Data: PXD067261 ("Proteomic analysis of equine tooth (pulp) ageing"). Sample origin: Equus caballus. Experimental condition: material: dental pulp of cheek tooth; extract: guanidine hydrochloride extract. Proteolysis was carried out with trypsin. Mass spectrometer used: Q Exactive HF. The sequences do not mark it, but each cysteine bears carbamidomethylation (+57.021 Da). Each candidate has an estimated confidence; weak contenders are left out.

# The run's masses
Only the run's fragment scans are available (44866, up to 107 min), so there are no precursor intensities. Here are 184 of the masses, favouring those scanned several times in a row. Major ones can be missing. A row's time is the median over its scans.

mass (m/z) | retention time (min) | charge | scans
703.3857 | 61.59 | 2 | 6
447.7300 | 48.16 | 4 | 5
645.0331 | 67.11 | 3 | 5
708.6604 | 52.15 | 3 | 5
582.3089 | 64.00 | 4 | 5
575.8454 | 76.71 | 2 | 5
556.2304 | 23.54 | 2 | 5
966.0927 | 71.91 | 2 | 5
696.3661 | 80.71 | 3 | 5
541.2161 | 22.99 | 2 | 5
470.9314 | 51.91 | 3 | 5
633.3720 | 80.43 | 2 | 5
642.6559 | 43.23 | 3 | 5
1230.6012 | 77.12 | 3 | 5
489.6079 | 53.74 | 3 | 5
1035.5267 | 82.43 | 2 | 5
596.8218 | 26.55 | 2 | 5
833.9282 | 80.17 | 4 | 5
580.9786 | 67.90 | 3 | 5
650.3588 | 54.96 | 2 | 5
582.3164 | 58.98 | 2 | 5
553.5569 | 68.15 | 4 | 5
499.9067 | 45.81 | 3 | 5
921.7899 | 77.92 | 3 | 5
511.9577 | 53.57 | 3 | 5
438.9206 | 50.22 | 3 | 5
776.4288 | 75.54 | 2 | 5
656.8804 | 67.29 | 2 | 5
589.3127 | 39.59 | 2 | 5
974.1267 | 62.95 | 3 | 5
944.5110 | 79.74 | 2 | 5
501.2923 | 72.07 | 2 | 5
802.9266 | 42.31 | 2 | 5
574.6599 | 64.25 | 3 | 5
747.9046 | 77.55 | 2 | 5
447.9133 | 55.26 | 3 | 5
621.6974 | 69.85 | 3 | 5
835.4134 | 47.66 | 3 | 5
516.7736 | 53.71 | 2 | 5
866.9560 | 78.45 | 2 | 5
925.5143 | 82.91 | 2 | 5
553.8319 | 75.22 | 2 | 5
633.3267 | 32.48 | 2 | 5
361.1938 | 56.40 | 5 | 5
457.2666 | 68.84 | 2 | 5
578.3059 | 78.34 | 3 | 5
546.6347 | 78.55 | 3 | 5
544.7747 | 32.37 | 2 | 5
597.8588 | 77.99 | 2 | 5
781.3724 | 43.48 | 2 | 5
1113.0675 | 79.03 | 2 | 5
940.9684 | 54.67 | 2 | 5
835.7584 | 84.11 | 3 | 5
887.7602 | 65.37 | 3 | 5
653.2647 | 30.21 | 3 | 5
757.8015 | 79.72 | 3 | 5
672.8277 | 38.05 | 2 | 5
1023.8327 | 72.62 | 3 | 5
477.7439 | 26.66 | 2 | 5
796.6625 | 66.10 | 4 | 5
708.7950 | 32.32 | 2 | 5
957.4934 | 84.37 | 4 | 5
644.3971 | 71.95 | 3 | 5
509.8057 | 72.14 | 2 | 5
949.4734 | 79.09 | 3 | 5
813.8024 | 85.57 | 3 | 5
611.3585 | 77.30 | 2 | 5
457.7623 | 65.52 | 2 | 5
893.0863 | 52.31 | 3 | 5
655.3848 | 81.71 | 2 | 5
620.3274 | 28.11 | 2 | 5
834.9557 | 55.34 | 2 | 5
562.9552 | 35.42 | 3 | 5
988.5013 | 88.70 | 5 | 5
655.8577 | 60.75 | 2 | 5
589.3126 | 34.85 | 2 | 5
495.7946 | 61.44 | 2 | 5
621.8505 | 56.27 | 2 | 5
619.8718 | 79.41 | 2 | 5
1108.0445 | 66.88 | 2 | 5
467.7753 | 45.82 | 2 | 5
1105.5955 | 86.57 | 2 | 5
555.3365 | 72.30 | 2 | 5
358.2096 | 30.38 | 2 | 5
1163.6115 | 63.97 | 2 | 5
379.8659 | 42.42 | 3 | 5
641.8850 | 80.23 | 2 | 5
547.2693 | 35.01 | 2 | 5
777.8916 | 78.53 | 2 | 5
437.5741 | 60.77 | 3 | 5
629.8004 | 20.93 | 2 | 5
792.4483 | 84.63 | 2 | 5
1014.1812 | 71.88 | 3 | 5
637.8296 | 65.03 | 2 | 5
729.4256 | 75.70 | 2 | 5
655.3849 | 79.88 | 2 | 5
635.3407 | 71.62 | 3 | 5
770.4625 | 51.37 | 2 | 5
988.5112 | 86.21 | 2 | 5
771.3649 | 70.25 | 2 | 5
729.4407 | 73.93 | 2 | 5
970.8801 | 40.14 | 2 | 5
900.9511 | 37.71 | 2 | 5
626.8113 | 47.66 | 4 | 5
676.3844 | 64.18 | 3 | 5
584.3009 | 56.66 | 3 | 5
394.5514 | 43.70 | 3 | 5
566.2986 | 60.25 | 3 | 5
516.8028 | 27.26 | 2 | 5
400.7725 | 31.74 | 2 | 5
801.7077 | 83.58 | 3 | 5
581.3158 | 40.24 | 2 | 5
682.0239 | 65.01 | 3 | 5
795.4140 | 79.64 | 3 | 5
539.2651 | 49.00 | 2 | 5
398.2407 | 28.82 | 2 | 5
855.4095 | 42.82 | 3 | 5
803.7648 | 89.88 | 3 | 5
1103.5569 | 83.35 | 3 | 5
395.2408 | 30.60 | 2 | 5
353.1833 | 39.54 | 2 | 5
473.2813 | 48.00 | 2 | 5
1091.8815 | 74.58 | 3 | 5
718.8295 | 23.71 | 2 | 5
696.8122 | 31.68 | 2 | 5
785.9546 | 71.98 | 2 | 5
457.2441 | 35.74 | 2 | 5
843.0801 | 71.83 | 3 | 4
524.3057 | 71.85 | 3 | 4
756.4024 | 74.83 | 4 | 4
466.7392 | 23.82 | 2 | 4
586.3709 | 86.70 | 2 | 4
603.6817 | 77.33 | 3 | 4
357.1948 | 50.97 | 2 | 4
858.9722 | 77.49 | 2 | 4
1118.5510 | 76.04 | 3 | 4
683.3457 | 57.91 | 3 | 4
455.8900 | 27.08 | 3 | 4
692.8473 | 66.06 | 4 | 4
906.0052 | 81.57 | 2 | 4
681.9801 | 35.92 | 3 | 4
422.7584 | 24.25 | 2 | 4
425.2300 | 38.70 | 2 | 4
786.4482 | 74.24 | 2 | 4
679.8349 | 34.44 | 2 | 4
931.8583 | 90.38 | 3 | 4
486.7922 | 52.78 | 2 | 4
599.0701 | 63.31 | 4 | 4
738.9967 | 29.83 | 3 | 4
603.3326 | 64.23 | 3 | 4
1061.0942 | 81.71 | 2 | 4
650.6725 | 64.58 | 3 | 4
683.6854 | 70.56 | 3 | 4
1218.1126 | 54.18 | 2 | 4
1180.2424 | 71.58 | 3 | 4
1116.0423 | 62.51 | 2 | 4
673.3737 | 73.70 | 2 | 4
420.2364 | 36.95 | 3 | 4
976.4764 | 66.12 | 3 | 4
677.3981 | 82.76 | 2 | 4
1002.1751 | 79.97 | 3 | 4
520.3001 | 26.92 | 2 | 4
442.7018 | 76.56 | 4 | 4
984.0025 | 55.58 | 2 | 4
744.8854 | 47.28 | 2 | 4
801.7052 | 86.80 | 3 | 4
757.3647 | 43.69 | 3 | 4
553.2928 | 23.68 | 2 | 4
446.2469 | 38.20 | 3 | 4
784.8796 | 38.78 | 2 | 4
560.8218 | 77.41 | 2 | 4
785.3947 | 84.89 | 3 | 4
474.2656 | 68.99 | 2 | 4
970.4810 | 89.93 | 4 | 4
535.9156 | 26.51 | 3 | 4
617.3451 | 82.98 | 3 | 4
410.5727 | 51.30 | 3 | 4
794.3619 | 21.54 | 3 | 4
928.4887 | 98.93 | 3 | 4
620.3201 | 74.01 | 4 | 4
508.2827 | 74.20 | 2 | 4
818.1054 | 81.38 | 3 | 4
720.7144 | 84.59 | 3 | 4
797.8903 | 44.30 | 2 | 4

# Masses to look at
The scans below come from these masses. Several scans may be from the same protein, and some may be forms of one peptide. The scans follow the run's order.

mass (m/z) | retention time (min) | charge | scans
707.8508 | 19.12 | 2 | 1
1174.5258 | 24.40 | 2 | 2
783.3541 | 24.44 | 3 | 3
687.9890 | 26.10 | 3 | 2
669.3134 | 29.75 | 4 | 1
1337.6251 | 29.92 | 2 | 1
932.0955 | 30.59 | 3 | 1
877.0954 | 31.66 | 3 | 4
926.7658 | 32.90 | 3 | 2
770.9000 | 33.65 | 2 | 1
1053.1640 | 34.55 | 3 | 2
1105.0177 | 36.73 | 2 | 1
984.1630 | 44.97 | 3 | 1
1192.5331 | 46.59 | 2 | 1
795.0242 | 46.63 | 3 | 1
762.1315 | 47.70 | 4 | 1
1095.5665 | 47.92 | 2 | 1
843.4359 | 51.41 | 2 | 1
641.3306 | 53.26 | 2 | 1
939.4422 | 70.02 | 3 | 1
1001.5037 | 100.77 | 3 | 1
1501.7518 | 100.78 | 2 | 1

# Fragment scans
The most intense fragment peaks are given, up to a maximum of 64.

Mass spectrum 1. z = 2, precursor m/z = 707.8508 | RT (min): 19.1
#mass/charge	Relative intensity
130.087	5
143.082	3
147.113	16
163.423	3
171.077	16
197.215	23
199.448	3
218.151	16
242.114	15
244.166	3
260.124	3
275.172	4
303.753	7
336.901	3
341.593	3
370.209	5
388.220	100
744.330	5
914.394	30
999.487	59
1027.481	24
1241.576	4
Peptide candidates: {"GERGEAGSP[Oxidation]GIP[Oxidation]GAK": "40%"}
Annotated peaks: 130.087 y1-NH3, 143.082 int P[Oxidation]G-CO, 147.113 y1, 171.077 int P[Oxidation]G, 218.151 y2, 242.114 int P[Oxidation]GA, 275.172 y3, 370.209 y4-H2O, 388.220 y4, 744.330 b8, 914.394 b10, 999.487 a11, 1027.481 b11

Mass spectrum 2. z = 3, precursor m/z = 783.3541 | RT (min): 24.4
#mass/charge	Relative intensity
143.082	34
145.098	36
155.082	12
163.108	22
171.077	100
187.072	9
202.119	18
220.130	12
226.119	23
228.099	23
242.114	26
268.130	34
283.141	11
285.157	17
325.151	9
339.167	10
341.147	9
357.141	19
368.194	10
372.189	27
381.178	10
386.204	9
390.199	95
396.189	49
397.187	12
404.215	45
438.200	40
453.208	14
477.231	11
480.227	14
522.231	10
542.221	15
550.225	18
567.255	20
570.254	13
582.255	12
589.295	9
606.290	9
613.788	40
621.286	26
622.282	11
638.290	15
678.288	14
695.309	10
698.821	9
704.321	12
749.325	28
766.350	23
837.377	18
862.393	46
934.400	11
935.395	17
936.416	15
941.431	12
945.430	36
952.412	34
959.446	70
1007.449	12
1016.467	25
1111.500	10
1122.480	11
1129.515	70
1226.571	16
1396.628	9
Peptide candidates: unidentified

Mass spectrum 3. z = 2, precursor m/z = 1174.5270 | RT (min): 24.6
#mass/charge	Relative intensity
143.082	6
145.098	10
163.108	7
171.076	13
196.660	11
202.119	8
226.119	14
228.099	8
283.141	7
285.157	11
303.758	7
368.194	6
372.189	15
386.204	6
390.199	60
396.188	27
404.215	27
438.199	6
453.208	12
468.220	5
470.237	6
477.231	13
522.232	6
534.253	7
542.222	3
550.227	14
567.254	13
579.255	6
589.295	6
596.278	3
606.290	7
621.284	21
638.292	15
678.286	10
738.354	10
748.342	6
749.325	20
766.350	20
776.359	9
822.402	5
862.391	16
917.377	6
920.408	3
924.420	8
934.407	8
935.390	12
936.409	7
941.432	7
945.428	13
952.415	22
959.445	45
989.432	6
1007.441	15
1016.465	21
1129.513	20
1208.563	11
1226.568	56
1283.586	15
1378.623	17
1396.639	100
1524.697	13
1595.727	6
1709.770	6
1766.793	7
Peptide candidates: {"GEP[Oxidation]GPQGNAGAP[Oxidation]GPP[Oxidation]GP[Oxidation]P[Oxidation]GASGSP[Oxidation]GGK": "30%"}
Annotated peaks: 143.082 int P[Oxidation]G-CO, 171.076 int P[Oxidation]G, 226.119 int PQ, 228.099 int P[Oxidation]GG, 283.141 int GPQ, 396.188 int P[Oxidation]GPQ, 438.199 int P[Oxidation]GPP[Oxidation]G, 453.208 int P[Oxidation]GPQG, 468.220 int PQGNA, 567.254 int P[Oxidation]GPQGN, 924.420 a11, 934.407 b11-H2O, 935.390 b11-NH3, 941.432 y11-H2O, 952.415 b11, 959.445 y11, 1016.465 y12, 1129.513 y13, 1208.563 y14-H2O, 1226.568 y14, 1283.586 y15, 1378.623 y16-H2O, 1396.639 y16, 1524.697 y18, 1595.727 y19, 1709.770 y20, 1766.793 y21

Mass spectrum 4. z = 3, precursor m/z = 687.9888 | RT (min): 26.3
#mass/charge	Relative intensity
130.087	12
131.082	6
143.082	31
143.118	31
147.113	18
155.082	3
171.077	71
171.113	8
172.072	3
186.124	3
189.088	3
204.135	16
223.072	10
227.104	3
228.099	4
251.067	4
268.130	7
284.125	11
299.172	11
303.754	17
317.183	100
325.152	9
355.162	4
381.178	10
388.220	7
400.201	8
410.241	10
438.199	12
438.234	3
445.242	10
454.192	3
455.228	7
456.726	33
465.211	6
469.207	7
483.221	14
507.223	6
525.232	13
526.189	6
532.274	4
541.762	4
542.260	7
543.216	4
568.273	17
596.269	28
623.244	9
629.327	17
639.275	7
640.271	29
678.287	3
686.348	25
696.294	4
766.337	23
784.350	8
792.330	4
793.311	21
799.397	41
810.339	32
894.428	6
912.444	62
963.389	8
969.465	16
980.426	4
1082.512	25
Peptide candidates: {"GLP[Oxidation]GPP[Oxidation]GSNGNP[Oxidation]GP[Oxidation]P[Oxidation]GPSGAP[Oxidation]GK": "70%"}
Annotated peaks: 130.087 y1-NH3, 143.082 int P[Oxidation]G-CO, 143.118 a2, 147.113 y1, 155.082 int GP, 171.077 int P[Oxidation]G, 171.113 b2, 172.072 int NG, 186.124 y2-H2O, 204.135 y2, 227.104 int P[Oxidation]P[Oxidation], 228.099 int NP[Oxidation], 268.130 int P[Oxidation]GP, 284.125 int P[Oxidation]GP[Oxidation], 299.172 y3-H2O, 317.183 y3, 325.152 int GPP[Oxidation]G, 355.162 int PP[Oxidation]GS, 381.178 int P[Oxidation]GPP[Oxidation], 388.220 y4, 400.201 y9^2, 410.241 a5, 438.199 int P[Oxidation]GPP[Oxidation]G, 438.234 b5, 445.242 y5, 454.192 int P[Oxidation]GP[Oxidation]P[Oxidation]G, 456.726 y10^2, 469.207 int PP[Oxidation]GSN, 483.221 int P[Oxidation]GPSGA, 525.232 int P[Oxidation]GPP[Oxidation]GS, 532.274 y6, 541.762 y12^2, 543.216 int P[Oxidation]GSNGN, 629.327 y7, 686.348 y8, 799.397 y9, 894.428 y10-H2O, 912.444 y10, 969.465 y11, 1082.512 y12

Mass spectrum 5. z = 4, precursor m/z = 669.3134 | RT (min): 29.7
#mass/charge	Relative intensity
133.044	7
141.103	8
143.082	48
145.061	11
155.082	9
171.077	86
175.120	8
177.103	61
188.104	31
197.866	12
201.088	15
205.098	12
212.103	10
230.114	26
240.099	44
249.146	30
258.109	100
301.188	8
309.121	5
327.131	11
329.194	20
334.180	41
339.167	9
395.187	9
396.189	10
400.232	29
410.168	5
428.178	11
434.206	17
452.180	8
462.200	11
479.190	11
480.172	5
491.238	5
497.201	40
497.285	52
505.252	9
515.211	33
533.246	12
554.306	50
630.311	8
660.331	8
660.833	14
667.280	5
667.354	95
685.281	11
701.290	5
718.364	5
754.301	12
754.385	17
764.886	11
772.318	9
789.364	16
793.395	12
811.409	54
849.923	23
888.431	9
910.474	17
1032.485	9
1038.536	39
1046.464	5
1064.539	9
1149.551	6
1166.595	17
Peptide candidates: {"GFP[Oxidation]GSP[Oxidation]GSP[Oxidation]GSP[Oxidation]GPAGHQGAVGSP[Oxidation]GPAGPR": "70%"}
Annotated peaks: 143.082 int P[Oxidation]G-CO, 145.061 int GS, 155.082 int GP, 171.077 int P[Oxidation]G, 175.120 y1, 177.103 a2, 201.088 int SP[Oxidation], 205.098 b2, 240.099 int P[Oxidation]GS-H2O, 249.146 y5^2, 258.109 int P[Oxidation]GS, 329.194 y3, 334.180 y7^2, 339.167 int P[Oxidation]GPA, 396.189 int P[Oxidation]GPAG, 400.232 y4, 428.178 int P[Oxidation]GSP[Oxidation]G, 434.206 a5, 462.200 b5, 491.238 int PAGHQ, 497.285 y5, 515.211 int P[Oxidation]GSP[Oxidation]GS, 533.246 int P[Oxidation]GPAGH, 554.306 y6, 667.354 y7, 701.290 b8-H2O, 754.385 y8, 764.886 y17^2, 793.395 y18^2, 811.409 y9, 849.923 y19^2, 910.474 y10, 1038.536 y12, 1166.595 y13

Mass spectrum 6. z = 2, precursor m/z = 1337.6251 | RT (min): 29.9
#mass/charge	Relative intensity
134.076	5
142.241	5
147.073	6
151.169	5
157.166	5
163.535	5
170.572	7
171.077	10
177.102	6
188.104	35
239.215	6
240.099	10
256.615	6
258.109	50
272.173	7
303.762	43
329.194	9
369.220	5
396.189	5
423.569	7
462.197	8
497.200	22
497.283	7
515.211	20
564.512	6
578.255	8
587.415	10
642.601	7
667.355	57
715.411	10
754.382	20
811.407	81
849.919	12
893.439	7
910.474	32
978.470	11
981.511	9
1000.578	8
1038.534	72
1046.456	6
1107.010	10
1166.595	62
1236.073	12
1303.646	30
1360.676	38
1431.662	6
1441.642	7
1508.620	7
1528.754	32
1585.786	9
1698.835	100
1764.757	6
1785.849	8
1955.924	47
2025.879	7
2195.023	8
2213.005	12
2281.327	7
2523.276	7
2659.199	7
Peptide candidates: {"GFP[Oxidation]GSP[Oxidation]GSP[Oxidation]GSP[Oxidation]GPAGHQGAVGSP[Oxidation]GPAGPR": "70%"}
Annotated peaks: 171.077 int P[Oxidation]G, 177.102 a2, 240.099 int P[Oxidation]GS-H2O, 258.109 int P[Oxidation]GS, 272.173 y2, 329.194 y3, 396.189 int P[Oxidation]GPAG, 462.197 b5, 497.283 y5, 515.211 int P[Oxidation]GSP[Oxidation]GS, 667.355 y7, 754.382 y8, 811.407 y9, 849.919 y19^2, 893.439 y20^2, 910.474 y10, 978.470 y22^2, 981.511 y11, 1038.534 y12, 1107.010 y25^2, 1166.595 y13, 1303.646 y14, 1360.676 y15, 1508.620 b17, 1528.754 y17, 1585.786 y18, 1698.835 y19, 1764.757 b20, 1785.849 y20, 1955.924 y22, 2195.023 y25-H2O, 2213.005 y25

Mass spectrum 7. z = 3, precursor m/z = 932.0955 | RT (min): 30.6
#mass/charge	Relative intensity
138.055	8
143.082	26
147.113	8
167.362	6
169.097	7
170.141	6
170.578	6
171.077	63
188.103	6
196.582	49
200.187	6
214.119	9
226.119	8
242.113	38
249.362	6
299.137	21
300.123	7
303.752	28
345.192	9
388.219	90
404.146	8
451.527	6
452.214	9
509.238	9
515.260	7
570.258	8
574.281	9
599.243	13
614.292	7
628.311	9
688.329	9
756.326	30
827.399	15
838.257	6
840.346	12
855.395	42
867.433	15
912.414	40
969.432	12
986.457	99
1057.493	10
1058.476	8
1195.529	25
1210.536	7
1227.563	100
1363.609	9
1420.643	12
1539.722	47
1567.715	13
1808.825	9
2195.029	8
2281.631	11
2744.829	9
Peptide candidates: {"GGP[Oxidation]GERGEVGP[Oxidation]P[Oxidation]GPAGFP[Oxidation]GAP[Oxidation]GQNGEP[Oxidation]GAK": "35%"}
Annotated peaks: 143.082 int GP[Oxidation]-CO, 147.113 y1, 169.097 int PA, 171.077 int GP[Oxidation], 226.119 int GPA, 242.113 int P[Oxidation]GA, 299.137 int P[Oxidation]GQ, 388.219 y4, 452.214 int P[Oxidation]P[Oxidation]GPA, 509.238 int P[Oxidation]P[Oxidation]GPAG, 570.258 b6, 574.281 y6, 599.243 int P[Oxidation]GQNGE, 614.292 y13^2, 688.329 y7, 756.326 b8, 827.399 a9, 855.395 b9, 912.414 b10, 969.432 y10-NH3, 986.457 y10, 1057.493 y11, 1195.529 b13, 1210.536 y13-NH3, 1227.563 y13, 1363.609 b15, 1420.643 b16, 1539.722 a17, 1567.715 b17, 1808.825 b20

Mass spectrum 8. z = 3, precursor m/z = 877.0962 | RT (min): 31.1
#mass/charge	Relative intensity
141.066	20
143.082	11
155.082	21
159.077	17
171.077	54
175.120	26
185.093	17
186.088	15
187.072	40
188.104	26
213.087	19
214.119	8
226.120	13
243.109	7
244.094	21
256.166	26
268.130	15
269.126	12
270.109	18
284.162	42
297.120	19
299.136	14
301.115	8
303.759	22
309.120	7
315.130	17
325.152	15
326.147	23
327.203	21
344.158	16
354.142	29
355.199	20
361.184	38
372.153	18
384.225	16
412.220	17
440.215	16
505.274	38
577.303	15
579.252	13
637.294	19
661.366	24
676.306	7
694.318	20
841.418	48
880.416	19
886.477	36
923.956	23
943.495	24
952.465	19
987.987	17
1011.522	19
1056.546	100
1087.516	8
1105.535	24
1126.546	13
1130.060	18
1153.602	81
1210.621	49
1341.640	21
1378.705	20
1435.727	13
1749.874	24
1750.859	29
Peptide candidates: no peptide assigned

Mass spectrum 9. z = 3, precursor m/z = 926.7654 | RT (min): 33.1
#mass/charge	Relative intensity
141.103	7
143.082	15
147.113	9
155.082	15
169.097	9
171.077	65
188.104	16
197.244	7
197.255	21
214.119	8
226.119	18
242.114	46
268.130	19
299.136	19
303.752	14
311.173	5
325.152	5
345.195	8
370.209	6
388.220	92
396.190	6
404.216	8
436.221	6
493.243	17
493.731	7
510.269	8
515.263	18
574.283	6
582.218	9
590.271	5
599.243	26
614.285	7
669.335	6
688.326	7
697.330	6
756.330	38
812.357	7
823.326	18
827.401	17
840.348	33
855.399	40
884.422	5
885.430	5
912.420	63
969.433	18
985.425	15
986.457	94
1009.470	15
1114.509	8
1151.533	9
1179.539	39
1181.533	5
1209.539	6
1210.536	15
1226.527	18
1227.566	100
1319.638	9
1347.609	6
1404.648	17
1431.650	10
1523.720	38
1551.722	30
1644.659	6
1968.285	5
Peptide candidates: {"GGP[Oxidation]GERGEVGPP[Oxidation]GPAGFP[Oxidation]GAP[Oxidation]GQNGEP[Oxidation]GAK": "35%"}
Annotated peaks: 141.103 int PA-CO, 143.082 int GP[Oxidation]-CO, 147.113 y1, 155.082 int GP, 169.097 int PA, 171.077 int GP[Oxidation], 226.119 int GPA, 242.114 int P[Oxidation]GA, 268.130 int GPP[Oxidation], 299.136 int P[Oxidation]GQ, 325.152 int GPP[Oxidation]G, 370.209 y4-H2O, 388.220 y4, 396.190 int P[Oxidation]GPAG, 436.221 int PP[Oxidation]GPA, 493.243 int PP[Oxidation]GPAG, 493.731 y10^2, 574.283 y6, 590.271 b13^2, 599.243 int P[Oxidation]GQNGE, 614.285 y13^2, 688.326 y7, 756.330 b8, 827.401 a9, 855.399 b9, 884.422 a10, 885.430 a10 13C, 912.420 b10, 969.433 y10-NH3, 986.457 y10, 1009.470 b11, 1114.509 y12, 1179.539 b13, 1209.539 y13-H2O, 1210.536 y13-NH3, 1227.566 y13, 1404.648 b16, 1431.650 y15, 1523.720 a17, 1551.722 b17

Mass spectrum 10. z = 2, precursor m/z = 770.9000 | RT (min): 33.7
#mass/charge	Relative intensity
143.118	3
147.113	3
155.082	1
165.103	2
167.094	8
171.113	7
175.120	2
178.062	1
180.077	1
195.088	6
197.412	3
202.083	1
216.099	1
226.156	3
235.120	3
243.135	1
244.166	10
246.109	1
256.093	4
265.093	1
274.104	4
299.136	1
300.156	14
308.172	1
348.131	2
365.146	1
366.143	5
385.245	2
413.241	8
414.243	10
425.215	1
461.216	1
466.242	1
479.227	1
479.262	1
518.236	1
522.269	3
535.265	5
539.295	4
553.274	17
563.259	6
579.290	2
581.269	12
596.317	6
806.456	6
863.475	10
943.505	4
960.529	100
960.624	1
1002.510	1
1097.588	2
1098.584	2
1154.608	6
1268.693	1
Peptide candidates: {"DGTLGHPGPIGPP[Oxidation]GPR": "65%"}
Annotated peaks: 143.118 int LG-CO, 155.082 int PG, 167.094 int GH-CO, 171.113 int LG, 175.120 y1, 195.088 int GH, 235.120 int HP, 246.109 a3, 256.093 b3-H2O, 274.104 b3, 308.172 int LGH, 425.215 y4-NH3, 522.269 y5-NH3, 539.295 y5, 553.274 a6, 563.259 b6-H2O, 579.290 y6-NH3, 581.269 b6, 596.317 y6, 806.456 y8, 863.475 y9, 943.505 y10-NH3, 960.529 y10, 1002.510 b11, 1097.588 y11, 1098.584 y11 13C, 1154.608 y12

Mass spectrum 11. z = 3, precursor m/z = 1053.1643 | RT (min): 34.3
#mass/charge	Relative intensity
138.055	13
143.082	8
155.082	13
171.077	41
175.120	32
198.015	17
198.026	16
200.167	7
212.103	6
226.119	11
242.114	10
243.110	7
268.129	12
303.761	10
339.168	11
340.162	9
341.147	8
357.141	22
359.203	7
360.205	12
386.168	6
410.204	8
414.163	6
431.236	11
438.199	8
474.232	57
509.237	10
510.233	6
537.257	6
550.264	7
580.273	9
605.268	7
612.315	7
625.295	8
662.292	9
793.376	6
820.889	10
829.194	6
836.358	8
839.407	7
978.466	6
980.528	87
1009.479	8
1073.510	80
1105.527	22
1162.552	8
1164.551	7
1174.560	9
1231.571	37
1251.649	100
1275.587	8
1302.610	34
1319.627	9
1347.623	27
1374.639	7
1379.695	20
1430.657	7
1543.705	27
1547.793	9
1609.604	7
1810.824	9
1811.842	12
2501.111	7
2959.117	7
Peptide candidates: {"GGAGPP[Oxidation]GPEGGKGP[Oxidation]AGAP[Oxidation]GPP[Oxidation]GAAGTP[Oxidation]GLQGMP[Oxidation]GER": "30%"}
Annotated peaks: 175.120 y1, 226.119 int AGP, 242.114 int GP[Oxidation]A, 243.110 b4, 268.129 int GPP[Oxidation], 339.168 int AGPP[Oxidation], 340.162 b5, 341.147 int GPEG, 410.204 int PP[Oxidation]GAA, 438.199 int P[Oxidation]GPP[Oxidation]G, 474.232 y4, 509.237 b13-H2O^2, 510.233 b7, 537.257 y10^2, 605.268 y5, 662.292 y6, 820.889 y17^2, 978.466 b12, 1073.510 y10, 1174.560 y11, 1231.571 y12, 1302.610 y13, 1319.627 a17, 1347.623 b17, 1430.657 y15, 1543.705 y16, 1810.824 y19, 1811.842 y19 13C

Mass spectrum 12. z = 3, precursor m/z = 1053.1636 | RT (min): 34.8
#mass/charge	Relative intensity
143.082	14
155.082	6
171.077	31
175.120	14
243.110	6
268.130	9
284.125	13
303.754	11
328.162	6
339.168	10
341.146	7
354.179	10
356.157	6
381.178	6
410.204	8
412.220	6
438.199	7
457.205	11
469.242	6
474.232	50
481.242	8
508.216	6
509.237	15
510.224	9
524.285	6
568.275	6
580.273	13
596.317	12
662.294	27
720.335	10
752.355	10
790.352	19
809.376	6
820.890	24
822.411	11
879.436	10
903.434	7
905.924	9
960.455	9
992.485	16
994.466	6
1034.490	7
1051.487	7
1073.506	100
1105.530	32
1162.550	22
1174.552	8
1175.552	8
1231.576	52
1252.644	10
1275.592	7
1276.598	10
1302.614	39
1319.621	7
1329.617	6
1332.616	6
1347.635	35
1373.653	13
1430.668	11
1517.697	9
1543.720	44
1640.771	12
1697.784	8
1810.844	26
Peptide candidates: {"GGAGP[Oxidation]P[Oxidation]GPEGGKGPAGAP[Oxidation]GPP[Oxidation]GAAGTP[Oxidation]GLQGMP[Oxidation]GER": "70%"}
Annotated peaks: 143.082 int AA, 155.082 int GP, 171.077 int GP[Oxidation], 175.120 y1, 243.110 b4, 268.130 int P[Oxidation]GP, 284.125 int GP[Oxidation]P[Oxidation], 328.162 a5, 339.168 int AP[Oxidation]GP, 341.146 int GP[Oxidation]P[Oxidation]G, 356.157 b5, 381.178 int P[Oxidation]P[Oxidation]GP, 410.204 int PAGAP[Oxidation], 412.220 int P[Oxidation]GLQ, 438.199 int P[Oxidation]GPP[Oxidation]G, 457.205 y4-NH3, 469.242 int PEGGK, 474.232 y4, 508.216 b7-H2O, 509.237 int P[Oxidation]GPP[Oxidation]GA, 510.224 int P[Oxidation]P[Oxidation]GPE, 662.294 y6, 790.352 y7, 820.890 y17^2, 903.434 y8, 905.924 y19^2, 960.455 y9, 994.466 b12, 1051.487 b13, 1073.506 y10, 1174.552 y11, 1175.552 b29-H2O^2, 1231.576 y12, 1276.598 b16, 1302.614 y13, 1329.617 b17-H2O, 1347.635 b17, 1373.653 y14, 1430.668 y15, 1517.697 b19, 1543.720 y16, 1640.771 y17, 1697.784 y18, 1810.844 y19

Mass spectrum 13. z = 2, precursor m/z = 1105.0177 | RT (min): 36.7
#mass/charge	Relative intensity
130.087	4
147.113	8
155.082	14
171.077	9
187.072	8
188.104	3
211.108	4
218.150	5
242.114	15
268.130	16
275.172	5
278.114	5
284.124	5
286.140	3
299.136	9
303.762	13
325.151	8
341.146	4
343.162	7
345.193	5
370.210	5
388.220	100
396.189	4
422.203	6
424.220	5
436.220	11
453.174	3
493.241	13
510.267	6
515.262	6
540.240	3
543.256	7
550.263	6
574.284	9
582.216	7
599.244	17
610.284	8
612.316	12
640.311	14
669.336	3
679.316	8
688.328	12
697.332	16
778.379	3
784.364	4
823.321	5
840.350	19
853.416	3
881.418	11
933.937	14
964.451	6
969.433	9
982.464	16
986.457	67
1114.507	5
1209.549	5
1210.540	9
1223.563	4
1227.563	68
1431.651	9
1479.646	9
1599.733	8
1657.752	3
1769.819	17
Peptide candidates: {"GEVGPP[Oxidation]GPAGFP[Oxidation]GAP[Oxidation]GQNGEP[Oxidation]GAK": "75%"}
Annotated peaks: 130.087 y1-NH3, 147.113 y1, 155.082 int GP, 171.077 int P[Oxidation]G, 187.072 b2, 211.108 int PP[Oxidation], 218.150 y2, 242.114 int P[Oxidation]GA, 268.130 b3-H2O, 275.172 y3, 286.140 b3, 299.136 int P[Oxidation]GQ, 325.151 b4-H2O, 343.162 b4, 370.210 y4-H2O, 388.220 y4, 396.189 int P[Oxidation]GPAG, 422.203 b5-H2O, 436.220 int PP[Oxidation]GPA, 493.241 int PP[Oxidation]GPAG, 540.240 int P[Oxidation]GAP[Oxidation]GQ, 543.256 int P[Oxidation]GPAGF, 574.284 y6, 599.244 int P[Oxidation]GQNGE, 610.284 b7, 688.328 y7, 778.379 b9, 933.937 y20^2, 964.451 b11-H2O, 969.433 y10-NH3, 982.464 b11, 986.457 y10, 1114.507 y12, 1209.549 y13-H2O, 1210.540 y13-NH3, 1223.563 b14, 1227.563 y13, 1431.651 y15, 1599.733 y17, 1769.819 y19

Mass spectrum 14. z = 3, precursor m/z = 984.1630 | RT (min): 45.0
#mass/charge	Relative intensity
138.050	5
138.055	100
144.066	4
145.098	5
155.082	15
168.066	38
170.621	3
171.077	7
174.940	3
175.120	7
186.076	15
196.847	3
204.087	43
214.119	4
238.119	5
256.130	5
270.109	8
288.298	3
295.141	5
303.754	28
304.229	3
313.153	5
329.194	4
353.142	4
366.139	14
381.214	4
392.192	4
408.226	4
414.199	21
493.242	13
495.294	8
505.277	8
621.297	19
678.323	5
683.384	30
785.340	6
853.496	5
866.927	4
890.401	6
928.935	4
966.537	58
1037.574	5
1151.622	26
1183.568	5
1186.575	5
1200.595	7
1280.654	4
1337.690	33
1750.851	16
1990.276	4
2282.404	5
Peptide candidates: {"GPTGPIGPP[Oxidation]GPAGQP[Oxidation]GDKGEGGAP[Oxidation]GLP[Oxidation]GIAGPR": "35%"}
Annotated peaks: 155.082 b2, 175.120 y1, 238.119 b3-H2O, 256.130 b3, 295.141 b4-H2O, 313.153 b4, 329.194 y3, 381.214 int IGPP[Oxidation], 392.192 b5-H2O, 414.199 int P[Oxidation]GDK, 493.242 int PP[Oxidation]GPAG, 505.277 b6-H2O, 683.384 y7, 853.496 y9, 866.927 y19-H2O^2, 928.935 b21^2, 966.537 y10, 1037.574 y11, 1151.622 y13, 1183.568 b14-NH3, 1200.595 b14, 1280.654 y14, 1337.690 y15, 1750.851 y19

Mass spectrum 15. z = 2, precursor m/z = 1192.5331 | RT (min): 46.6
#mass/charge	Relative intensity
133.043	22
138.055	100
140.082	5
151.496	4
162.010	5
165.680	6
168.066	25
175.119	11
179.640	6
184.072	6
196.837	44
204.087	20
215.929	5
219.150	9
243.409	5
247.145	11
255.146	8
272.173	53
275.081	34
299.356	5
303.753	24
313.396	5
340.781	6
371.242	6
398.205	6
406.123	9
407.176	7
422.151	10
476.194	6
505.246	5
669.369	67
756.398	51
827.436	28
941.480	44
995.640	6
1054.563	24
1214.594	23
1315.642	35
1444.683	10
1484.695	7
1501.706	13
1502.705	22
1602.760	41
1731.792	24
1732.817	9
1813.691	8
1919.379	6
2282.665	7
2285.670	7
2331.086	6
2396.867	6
Peptide candidates: {"VFCNMETGETCINASPSNVPR selected as M+1": "98%"}
Annotated peaks: 133.043 C(cam) immonium, 175.119 y1, 219.150 a2, 247.145 b2, 255.146 y2-NH3, 272.173 y2, 275.081 int CN, 371.242 y3, 398.205 int PSNV, 406.123 int CNM, 407.176 b3, 422.151 int FCN, 669.369 y6, 756.398 y7, 827.436 y8, 941.480 y9, 1054.563 y10, 1214.594 y11, 1315.642 y12, 1444.683 y13, 1484.695 y14-NH3, 1501.706 y14, 1502.705 y14 13C, 1602.760 y15, 1731.792 y16

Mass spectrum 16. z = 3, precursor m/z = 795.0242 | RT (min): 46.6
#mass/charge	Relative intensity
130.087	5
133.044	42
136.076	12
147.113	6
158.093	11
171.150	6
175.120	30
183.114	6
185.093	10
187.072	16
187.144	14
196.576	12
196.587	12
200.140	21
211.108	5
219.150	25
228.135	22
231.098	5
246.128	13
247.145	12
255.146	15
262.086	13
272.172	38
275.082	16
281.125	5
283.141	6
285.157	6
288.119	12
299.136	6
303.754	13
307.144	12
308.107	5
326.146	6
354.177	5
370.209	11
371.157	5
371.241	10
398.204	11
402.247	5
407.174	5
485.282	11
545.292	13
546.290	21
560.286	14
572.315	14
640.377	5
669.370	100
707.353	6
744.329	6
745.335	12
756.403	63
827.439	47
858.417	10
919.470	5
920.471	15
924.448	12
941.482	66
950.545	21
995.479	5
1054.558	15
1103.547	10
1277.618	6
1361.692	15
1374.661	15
Peptide candidates: {"VFCNMETGETCINASPSNVPR": "99%"}
Annotated peaks: 133.044 C(cam) immonium, 158.093 y1-NH3, 175.120 y1, 185.093 int SP, 187.072 int GE, 200.140 int IN-CO, 219.150 a2, 228.135 int IN, 231.098 int ET, 247.145 b2, 255.146 y2-NH3, 262.086 int TC, 272.172 y2, 275.082 int CN, 281.125 int PSN-H2O, 288.119 int ETG, 299.136 int PSN, 308.107 int FC, 371.241 y3, 398.204 int PSNV, 407.174 b3, 485.282 y4, 572.315 y5, 669.370 y6, 756.403 y7, 827.439 y8, 924.448 y9-NH3, 941.482 y9, 1054.558 y10

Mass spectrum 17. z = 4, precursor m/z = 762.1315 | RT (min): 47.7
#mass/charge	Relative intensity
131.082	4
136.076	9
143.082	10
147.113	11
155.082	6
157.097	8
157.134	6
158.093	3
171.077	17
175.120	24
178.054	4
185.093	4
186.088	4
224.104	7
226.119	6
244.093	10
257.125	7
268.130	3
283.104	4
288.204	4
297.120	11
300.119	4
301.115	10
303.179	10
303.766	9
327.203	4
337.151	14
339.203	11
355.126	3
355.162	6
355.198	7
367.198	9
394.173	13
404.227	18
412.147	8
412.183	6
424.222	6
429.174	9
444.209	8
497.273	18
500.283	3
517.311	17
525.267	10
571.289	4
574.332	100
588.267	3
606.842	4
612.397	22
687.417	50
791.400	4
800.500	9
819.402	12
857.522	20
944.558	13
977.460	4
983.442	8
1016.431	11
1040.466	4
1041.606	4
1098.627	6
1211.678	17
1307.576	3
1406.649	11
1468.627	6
Peptide candidates: {"GDAGQP[Oxidation]GEKGSP[Oxidation]GP[Oxidation]QGPP[Oxidation]GVP[Oxidation]GPSGLIGITGAR": "60%", "GDAGQP[Oxidation]GEKGSP[Oxidation]GPQGP[Oxidation]P[Oxidation]GVP[Oxidation]GPSGLIGITGAR": "5%"}
Localization is not certain.
Annotated peaks, taking the likeliest candidate: 143.082 int P[Oxidation]G-CO, 155.082 int GP, 157.097 int GV, 158.093 y1-NH3, 171.077 int P[Oxidation]G, 175.120 y1, 185.093 int PS, 186.088 int GQ, 244.093 b3, 257.125 int AGQ, 268.130 int GPP[Oxidation], 283.104 b4-H2O, 300.119 int P[Oxidation]GE, 301.115 b4, 303.179 y3, 355.162 int P[Oxidation]GPS, 355.198 int PSGL, 367.198 int PP[Oxidation]GV, 404.227 y4, 412.147 b5-NH3, 412.183 int P[Oxidation]GP[Oxidation]Q, 429.174 b5, 500.283 y5-NH3, 517.311 y5, 525.267 int P[Oxidation]GPSGL, 574.332 y6, 687.417 y7, 800.500 y8, 857.522 y9, 944.558 y10, 1041.606 y11, 1098.627 y12, 1211.678 y13, 1468.627 b16

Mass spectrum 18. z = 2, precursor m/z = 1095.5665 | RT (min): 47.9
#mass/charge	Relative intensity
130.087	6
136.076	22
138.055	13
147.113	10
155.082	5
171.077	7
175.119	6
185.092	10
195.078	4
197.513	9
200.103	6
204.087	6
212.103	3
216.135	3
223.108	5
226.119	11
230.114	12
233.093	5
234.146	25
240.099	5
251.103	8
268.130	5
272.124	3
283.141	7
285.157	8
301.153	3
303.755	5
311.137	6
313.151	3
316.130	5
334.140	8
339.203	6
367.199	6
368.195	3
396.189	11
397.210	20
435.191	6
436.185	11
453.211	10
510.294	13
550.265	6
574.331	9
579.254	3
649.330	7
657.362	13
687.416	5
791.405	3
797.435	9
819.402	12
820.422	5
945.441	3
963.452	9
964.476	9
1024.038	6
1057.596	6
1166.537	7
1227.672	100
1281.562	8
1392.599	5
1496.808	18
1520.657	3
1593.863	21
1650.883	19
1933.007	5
Peptide candidates: {"GSP[Oxidation]GPQGPP[Oxidation]GVP[Oxidation]GP[Oxidation]SGLIGITGAR": "40%"}
Annotated peaks: 175.119 y1, 230.114 a3, 240.099 b3-H2O, 268.130 int P[Oxidation]GP, 283.141 int GPQ, 367.199 int PP[Oxidation]GV, 396.189 int P[Oxidation]GPQ, 453.211 int P[Oxidation]GPQG, 550.265 int P[Oxidation]GPQGP, 574.331 y6, 579.254 b7-H2O, 687.416 y7, 797.435 y17^2, 945.441 b11-H2O, 963.452 b11, 1057.596 y11, 1227.672 y13, 1496.808 y16, 1593.863 y17, 1650.883 y18, 1933.007 y21

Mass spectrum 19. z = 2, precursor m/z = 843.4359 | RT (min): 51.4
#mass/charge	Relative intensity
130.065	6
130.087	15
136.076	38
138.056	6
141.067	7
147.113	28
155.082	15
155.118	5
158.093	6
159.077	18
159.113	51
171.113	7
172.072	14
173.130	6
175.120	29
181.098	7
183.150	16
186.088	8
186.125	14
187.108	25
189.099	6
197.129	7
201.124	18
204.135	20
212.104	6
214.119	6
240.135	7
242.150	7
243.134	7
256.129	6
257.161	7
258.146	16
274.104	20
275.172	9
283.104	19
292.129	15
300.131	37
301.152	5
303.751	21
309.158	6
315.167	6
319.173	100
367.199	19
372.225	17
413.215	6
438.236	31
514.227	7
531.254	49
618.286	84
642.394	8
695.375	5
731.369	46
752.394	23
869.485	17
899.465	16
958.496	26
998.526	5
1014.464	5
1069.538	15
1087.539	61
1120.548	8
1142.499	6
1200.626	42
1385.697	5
Peptide candidates: {"SVNGQIENLISPDGSR": "90%"}
Annotated peaks: 158.093 y1-NH3, 159.113 a2, 172.072 int NG, 173.130 int IS-CO, 175.120 y1, 186.088 int GQ, 186.125 int VN-CO, 187.108 b2, 201.124 int IS, 214.119 int VN, 242.150 int QI, 243.134 int IE, 300.131 int NGQ, 301.152 b3, 319.173 y3, 413.215 int NGQI, 514.227 y5-NH3, 531.254 y5, 618.286 y6, 731.369 y7, 958.496 y9, 1069.538 y10-H2O, 1087.539 y10, 1200.626 y11, 1385.697 y13

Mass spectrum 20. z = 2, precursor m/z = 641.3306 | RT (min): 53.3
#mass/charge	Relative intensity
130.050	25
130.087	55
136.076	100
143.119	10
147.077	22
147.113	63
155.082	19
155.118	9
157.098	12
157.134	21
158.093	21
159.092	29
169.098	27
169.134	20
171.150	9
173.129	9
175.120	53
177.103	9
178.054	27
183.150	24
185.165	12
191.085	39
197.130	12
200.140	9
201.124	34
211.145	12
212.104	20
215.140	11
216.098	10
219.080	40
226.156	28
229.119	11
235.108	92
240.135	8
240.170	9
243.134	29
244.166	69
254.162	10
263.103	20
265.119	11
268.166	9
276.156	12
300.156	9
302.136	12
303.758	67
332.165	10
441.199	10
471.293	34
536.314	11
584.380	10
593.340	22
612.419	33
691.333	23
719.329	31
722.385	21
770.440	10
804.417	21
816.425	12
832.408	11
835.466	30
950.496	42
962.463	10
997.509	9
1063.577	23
Peptide candidates: {"M[Oxidation]ALDIEIAAYR": "99%"}
Annotated peaks: 136.076 Y immonium, 155.082 b2-CH4SO, 158.093 y1-NH3, 175.120 y1, 191.085 a2, 219.080 b2, 268.166 b3-CH4SO, 300.156 int ALD, 332.165 b3, 593.340 y5, 722.385 y6, 835.466 y7, 950.496 y8, 1063.577 y9

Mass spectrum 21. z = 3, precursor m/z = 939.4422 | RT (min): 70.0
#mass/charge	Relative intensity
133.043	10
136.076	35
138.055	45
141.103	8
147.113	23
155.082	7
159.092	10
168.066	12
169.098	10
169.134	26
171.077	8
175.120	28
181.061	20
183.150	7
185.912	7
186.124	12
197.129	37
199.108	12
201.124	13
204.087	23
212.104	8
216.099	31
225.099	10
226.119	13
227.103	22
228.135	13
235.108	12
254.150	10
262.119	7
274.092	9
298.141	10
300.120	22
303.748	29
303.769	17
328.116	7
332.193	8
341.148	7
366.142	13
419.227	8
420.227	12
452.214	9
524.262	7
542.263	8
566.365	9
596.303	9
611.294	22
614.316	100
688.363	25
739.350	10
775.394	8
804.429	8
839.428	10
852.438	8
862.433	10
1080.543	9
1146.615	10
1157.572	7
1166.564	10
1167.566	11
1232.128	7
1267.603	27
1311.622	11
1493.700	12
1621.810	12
Peptide candidates: {"GAFNFDQDTVINPETGEQIQSWYR selected as M+1": "85%"}
Annotated peaks: 136.076 Y immonium, 159.092 W immonium, 175.120 y1, 524.262 y3, 611.294 y4, 739.350 y5, 852.438 y6, 1166.564 y9, 1167.566 y9 13C, 1267.603 y10, 1493.700 y12

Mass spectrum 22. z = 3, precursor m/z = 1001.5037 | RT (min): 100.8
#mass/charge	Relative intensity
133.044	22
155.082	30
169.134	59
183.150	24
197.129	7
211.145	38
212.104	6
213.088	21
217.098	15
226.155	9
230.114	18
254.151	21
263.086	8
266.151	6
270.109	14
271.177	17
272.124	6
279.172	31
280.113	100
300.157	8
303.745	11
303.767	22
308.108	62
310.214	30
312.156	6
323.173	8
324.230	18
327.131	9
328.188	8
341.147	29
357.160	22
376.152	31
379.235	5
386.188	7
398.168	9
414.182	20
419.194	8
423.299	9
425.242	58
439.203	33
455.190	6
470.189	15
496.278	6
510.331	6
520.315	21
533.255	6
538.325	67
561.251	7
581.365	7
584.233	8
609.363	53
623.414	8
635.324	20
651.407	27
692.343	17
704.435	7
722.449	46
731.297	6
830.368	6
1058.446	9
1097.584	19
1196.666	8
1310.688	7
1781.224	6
Peptide candidates: {"LPIVDIAPYDVGGPDQEFGVDIGPVCFL": "90%"}
Annotated peaks: 133.044 C(cam) immonium, 183.150 a2, 211.145 b2, 212.104 int GGP, 254.151 int GPV, 270.109 int GPD, 272.124 int DVG, 279.172 y2, 300.157 int DIA, 310.214 int PIV, 324.230 b3, 327.131 int GGPD, 328.188 int IVD, 341.147 int PDQ, 357.160 int PVC, 376.152 int PYD, 398.168 int GPDQ, 414.182 int GPVC, 419.194 int FGVD, 423.299 b4, 425.242 int PIVD, 439.203 y3, 470.189 int PDQE, 510.331 a5, 520.315 b5-H2O, 538.325 b5, 609.363 int PIVDIA, 623.414 a6, 635.324 y5, 651.407 b6, 692.343 y6, 704.435 b7-H2O, 722.449 b7, 1097.584 b10, 1196.666 b11, 1310.688 b13

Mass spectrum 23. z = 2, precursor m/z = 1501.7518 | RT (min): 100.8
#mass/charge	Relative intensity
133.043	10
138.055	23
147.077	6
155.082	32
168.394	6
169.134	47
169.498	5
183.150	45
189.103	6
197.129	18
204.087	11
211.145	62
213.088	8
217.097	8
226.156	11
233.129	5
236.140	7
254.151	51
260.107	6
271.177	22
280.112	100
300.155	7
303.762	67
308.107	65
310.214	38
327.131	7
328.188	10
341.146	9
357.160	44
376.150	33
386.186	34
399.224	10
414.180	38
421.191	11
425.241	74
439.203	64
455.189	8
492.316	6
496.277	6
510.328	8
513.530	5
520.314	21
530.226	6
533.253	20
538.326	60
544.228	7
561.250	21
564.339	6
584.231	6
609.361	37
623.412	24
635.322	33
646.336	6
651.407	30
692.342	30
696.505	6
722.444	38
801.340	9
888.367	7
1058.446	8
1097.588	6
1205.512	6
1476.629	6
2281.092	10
Same neutral mass as scan 22, in a different charge state and at about the same time. Recurring here: scan 22's b2, b5, b6, b7, b10, y3, y5 and y6.
Peptide candidates: {"LPIVDIAPYDVGGPDQEFGVDIGPVCFL": "90%"}
Annotated peaks: 133.043 C(cam) immonium, 183.150 a2, 211.145 b2, 254.151 int GPV, 300.155 int DIA, 310.214 int PIV, 327.131 int GGPD, 328.188 int IVD, 341.146 int PDQ, 357.160 int PVC, 376.150 int PYD, 399.224 int VDIA, 414.180 int GPVC, 421.191 y3-H2O, 425.241 int PIVD, 439.203 y3, 510.328 a5, 520.314 b5-H2O, 538.326 b5, 609.361 int PIVDIA, 623.412 a6, 635.322 y5, 651.407 b6, 692.342 y6, 722.444 b7, 1097.588 b10

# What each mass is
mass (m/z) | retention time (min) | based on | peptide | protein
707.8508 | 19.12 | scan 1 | GERGEAGSP[Oxidation]GIP[Oxidation]GAK (only a guess) | COL3A1, if the peptide is right
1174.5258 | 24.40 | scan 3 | GEP[Oxidation]GPQGNAGAP[Oxidation]GPP[Oxidation]GP[Oxidation]P[Oxidation]GASGSP[Oxidation]GGK (only a guess) | COL3A1, if the peptide is right
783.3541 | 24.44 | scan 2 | unlabelled | -
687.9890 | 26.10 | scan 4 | GLP[Oxidation]GPP[Oxidation]GSNGNP[Oxidation]GP[Oxidation]P[Oxidation]GPSGAP[Oxidation]GK (uncertain) | COL3A1, if the peptide is right
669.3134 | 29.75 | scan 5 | GFP[Oxidation]GSP[Oxidation]GSP[Oxidation]GSP[Oxidation]GPAGHQGAVGSP[Oxidation]GPAGPR (uncertain) | COL3A1, if the peptide is right
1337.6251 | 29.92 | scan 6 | GFP[Oxidation]GSP[Oxidation]GSP[Oxidation]GSP[Oxidation]GPAGHQGAVGSP[Oxidation]GPAGPR (uncertain) | COL3A1, if the peptide is right
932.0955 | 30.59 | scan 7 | GGP[Oxidation]GERGEVGP[Oxidation]P[Oxidation]GPAGFP[Oxidation]GAP[Oxidation]GQNGEP[Oxidation]GAK (only a guess) | COL3A1, if the peptide is right
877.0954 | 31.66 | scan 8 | unlabelled | -
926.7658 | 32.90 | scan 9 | GGP[Oxidation]GERGEVGPP[Oxidation]GPAGFP[Oxidation]GAP[Oxidation]GQNGEP[Oxidation]GAK (only a guess) | COL3A1, if the peptide is right
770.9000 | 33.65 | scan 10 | DGTLGHPGPIGPP[Oxidation]GPR (uncertain) | COL3A1, if the peptide is right
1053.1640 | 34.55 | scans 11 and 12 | GGAGP[Oxidation]P[Oxidation]GPEGGKGPAGAP[Oxidation]GPP[Oxidation]GAAGTP[Oxidation]GLQGMP[Oxidation]GER (uncertain) | COL3A1, if the peptide is right
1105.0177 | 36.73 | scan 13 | GEVGPP[Oxidation]GPAGFP[Oxidation]GAP[Oxidation]GQNGEP[Oxidation]GAK (uncertain) | COL3A1, if the peptide is right
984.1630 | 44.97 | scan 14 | GPTGPIGPP[Oxidation]GPAGQP[Oxidation]GDKGEGGAP[Oxidation]GLP[Oxidation]GIAGPR (only a guess) | COL3A1, if the peptide is right
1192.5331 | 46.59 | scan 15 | VFCNMETGETCINASPSNVPR selected as M+1 | COL3A1
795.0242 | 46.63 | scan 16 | VFCNMETGETCINASPSNVPR | COL3A1
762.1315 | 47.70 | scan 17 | GDAGQP[Oxidation]GEKGSP[Oxidation]GP[Oxidation]QGPP[Oxidation]GVP[Oxidation]GPSGLIGITGAR (uncertain) | COL3A1, if the peptide is right
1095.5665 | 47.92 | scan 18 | GSP[Oxidation]GPQGPP[Oxidation]GVP[Oxidation]GP[Oxidation]SGLIGITGAR (only a guess) | COL3A1, if the peptide is right
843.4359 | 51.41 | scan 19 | SVNGQIENLISPDGSR | COL3A1
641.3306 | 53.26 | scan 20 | M[Oxidation]ALDIEIAAYR | NEFL
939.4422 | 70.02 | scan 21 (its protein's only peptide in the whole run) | GAFNFDQDTVINPETGEQIQSWYR selected as M+1 | DPP3 (rests on one peptide)
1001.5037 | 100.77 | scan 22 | LPIVDIAPYDVGGPDQEFGVDIGPVCFL | COL3A1
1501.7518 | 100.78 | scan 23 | LPIVDIAPYDVGGPDQEFGVDIGPVCFL | COL3A1

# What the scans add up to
- Scans 15, 16, 19, 22 and 23: 3 peptides of Collagen type III alpha 1 chain (COL3A1, A0A9L0T3T3). These scans cover residues 1237-1252, 1289-1309 and 1436-1463 of its 1463 residues. Scans 1, 3, 4, 5, 6, 7, 9, 10, 11, 12, 13, 14, 17 and 18 may belong here too.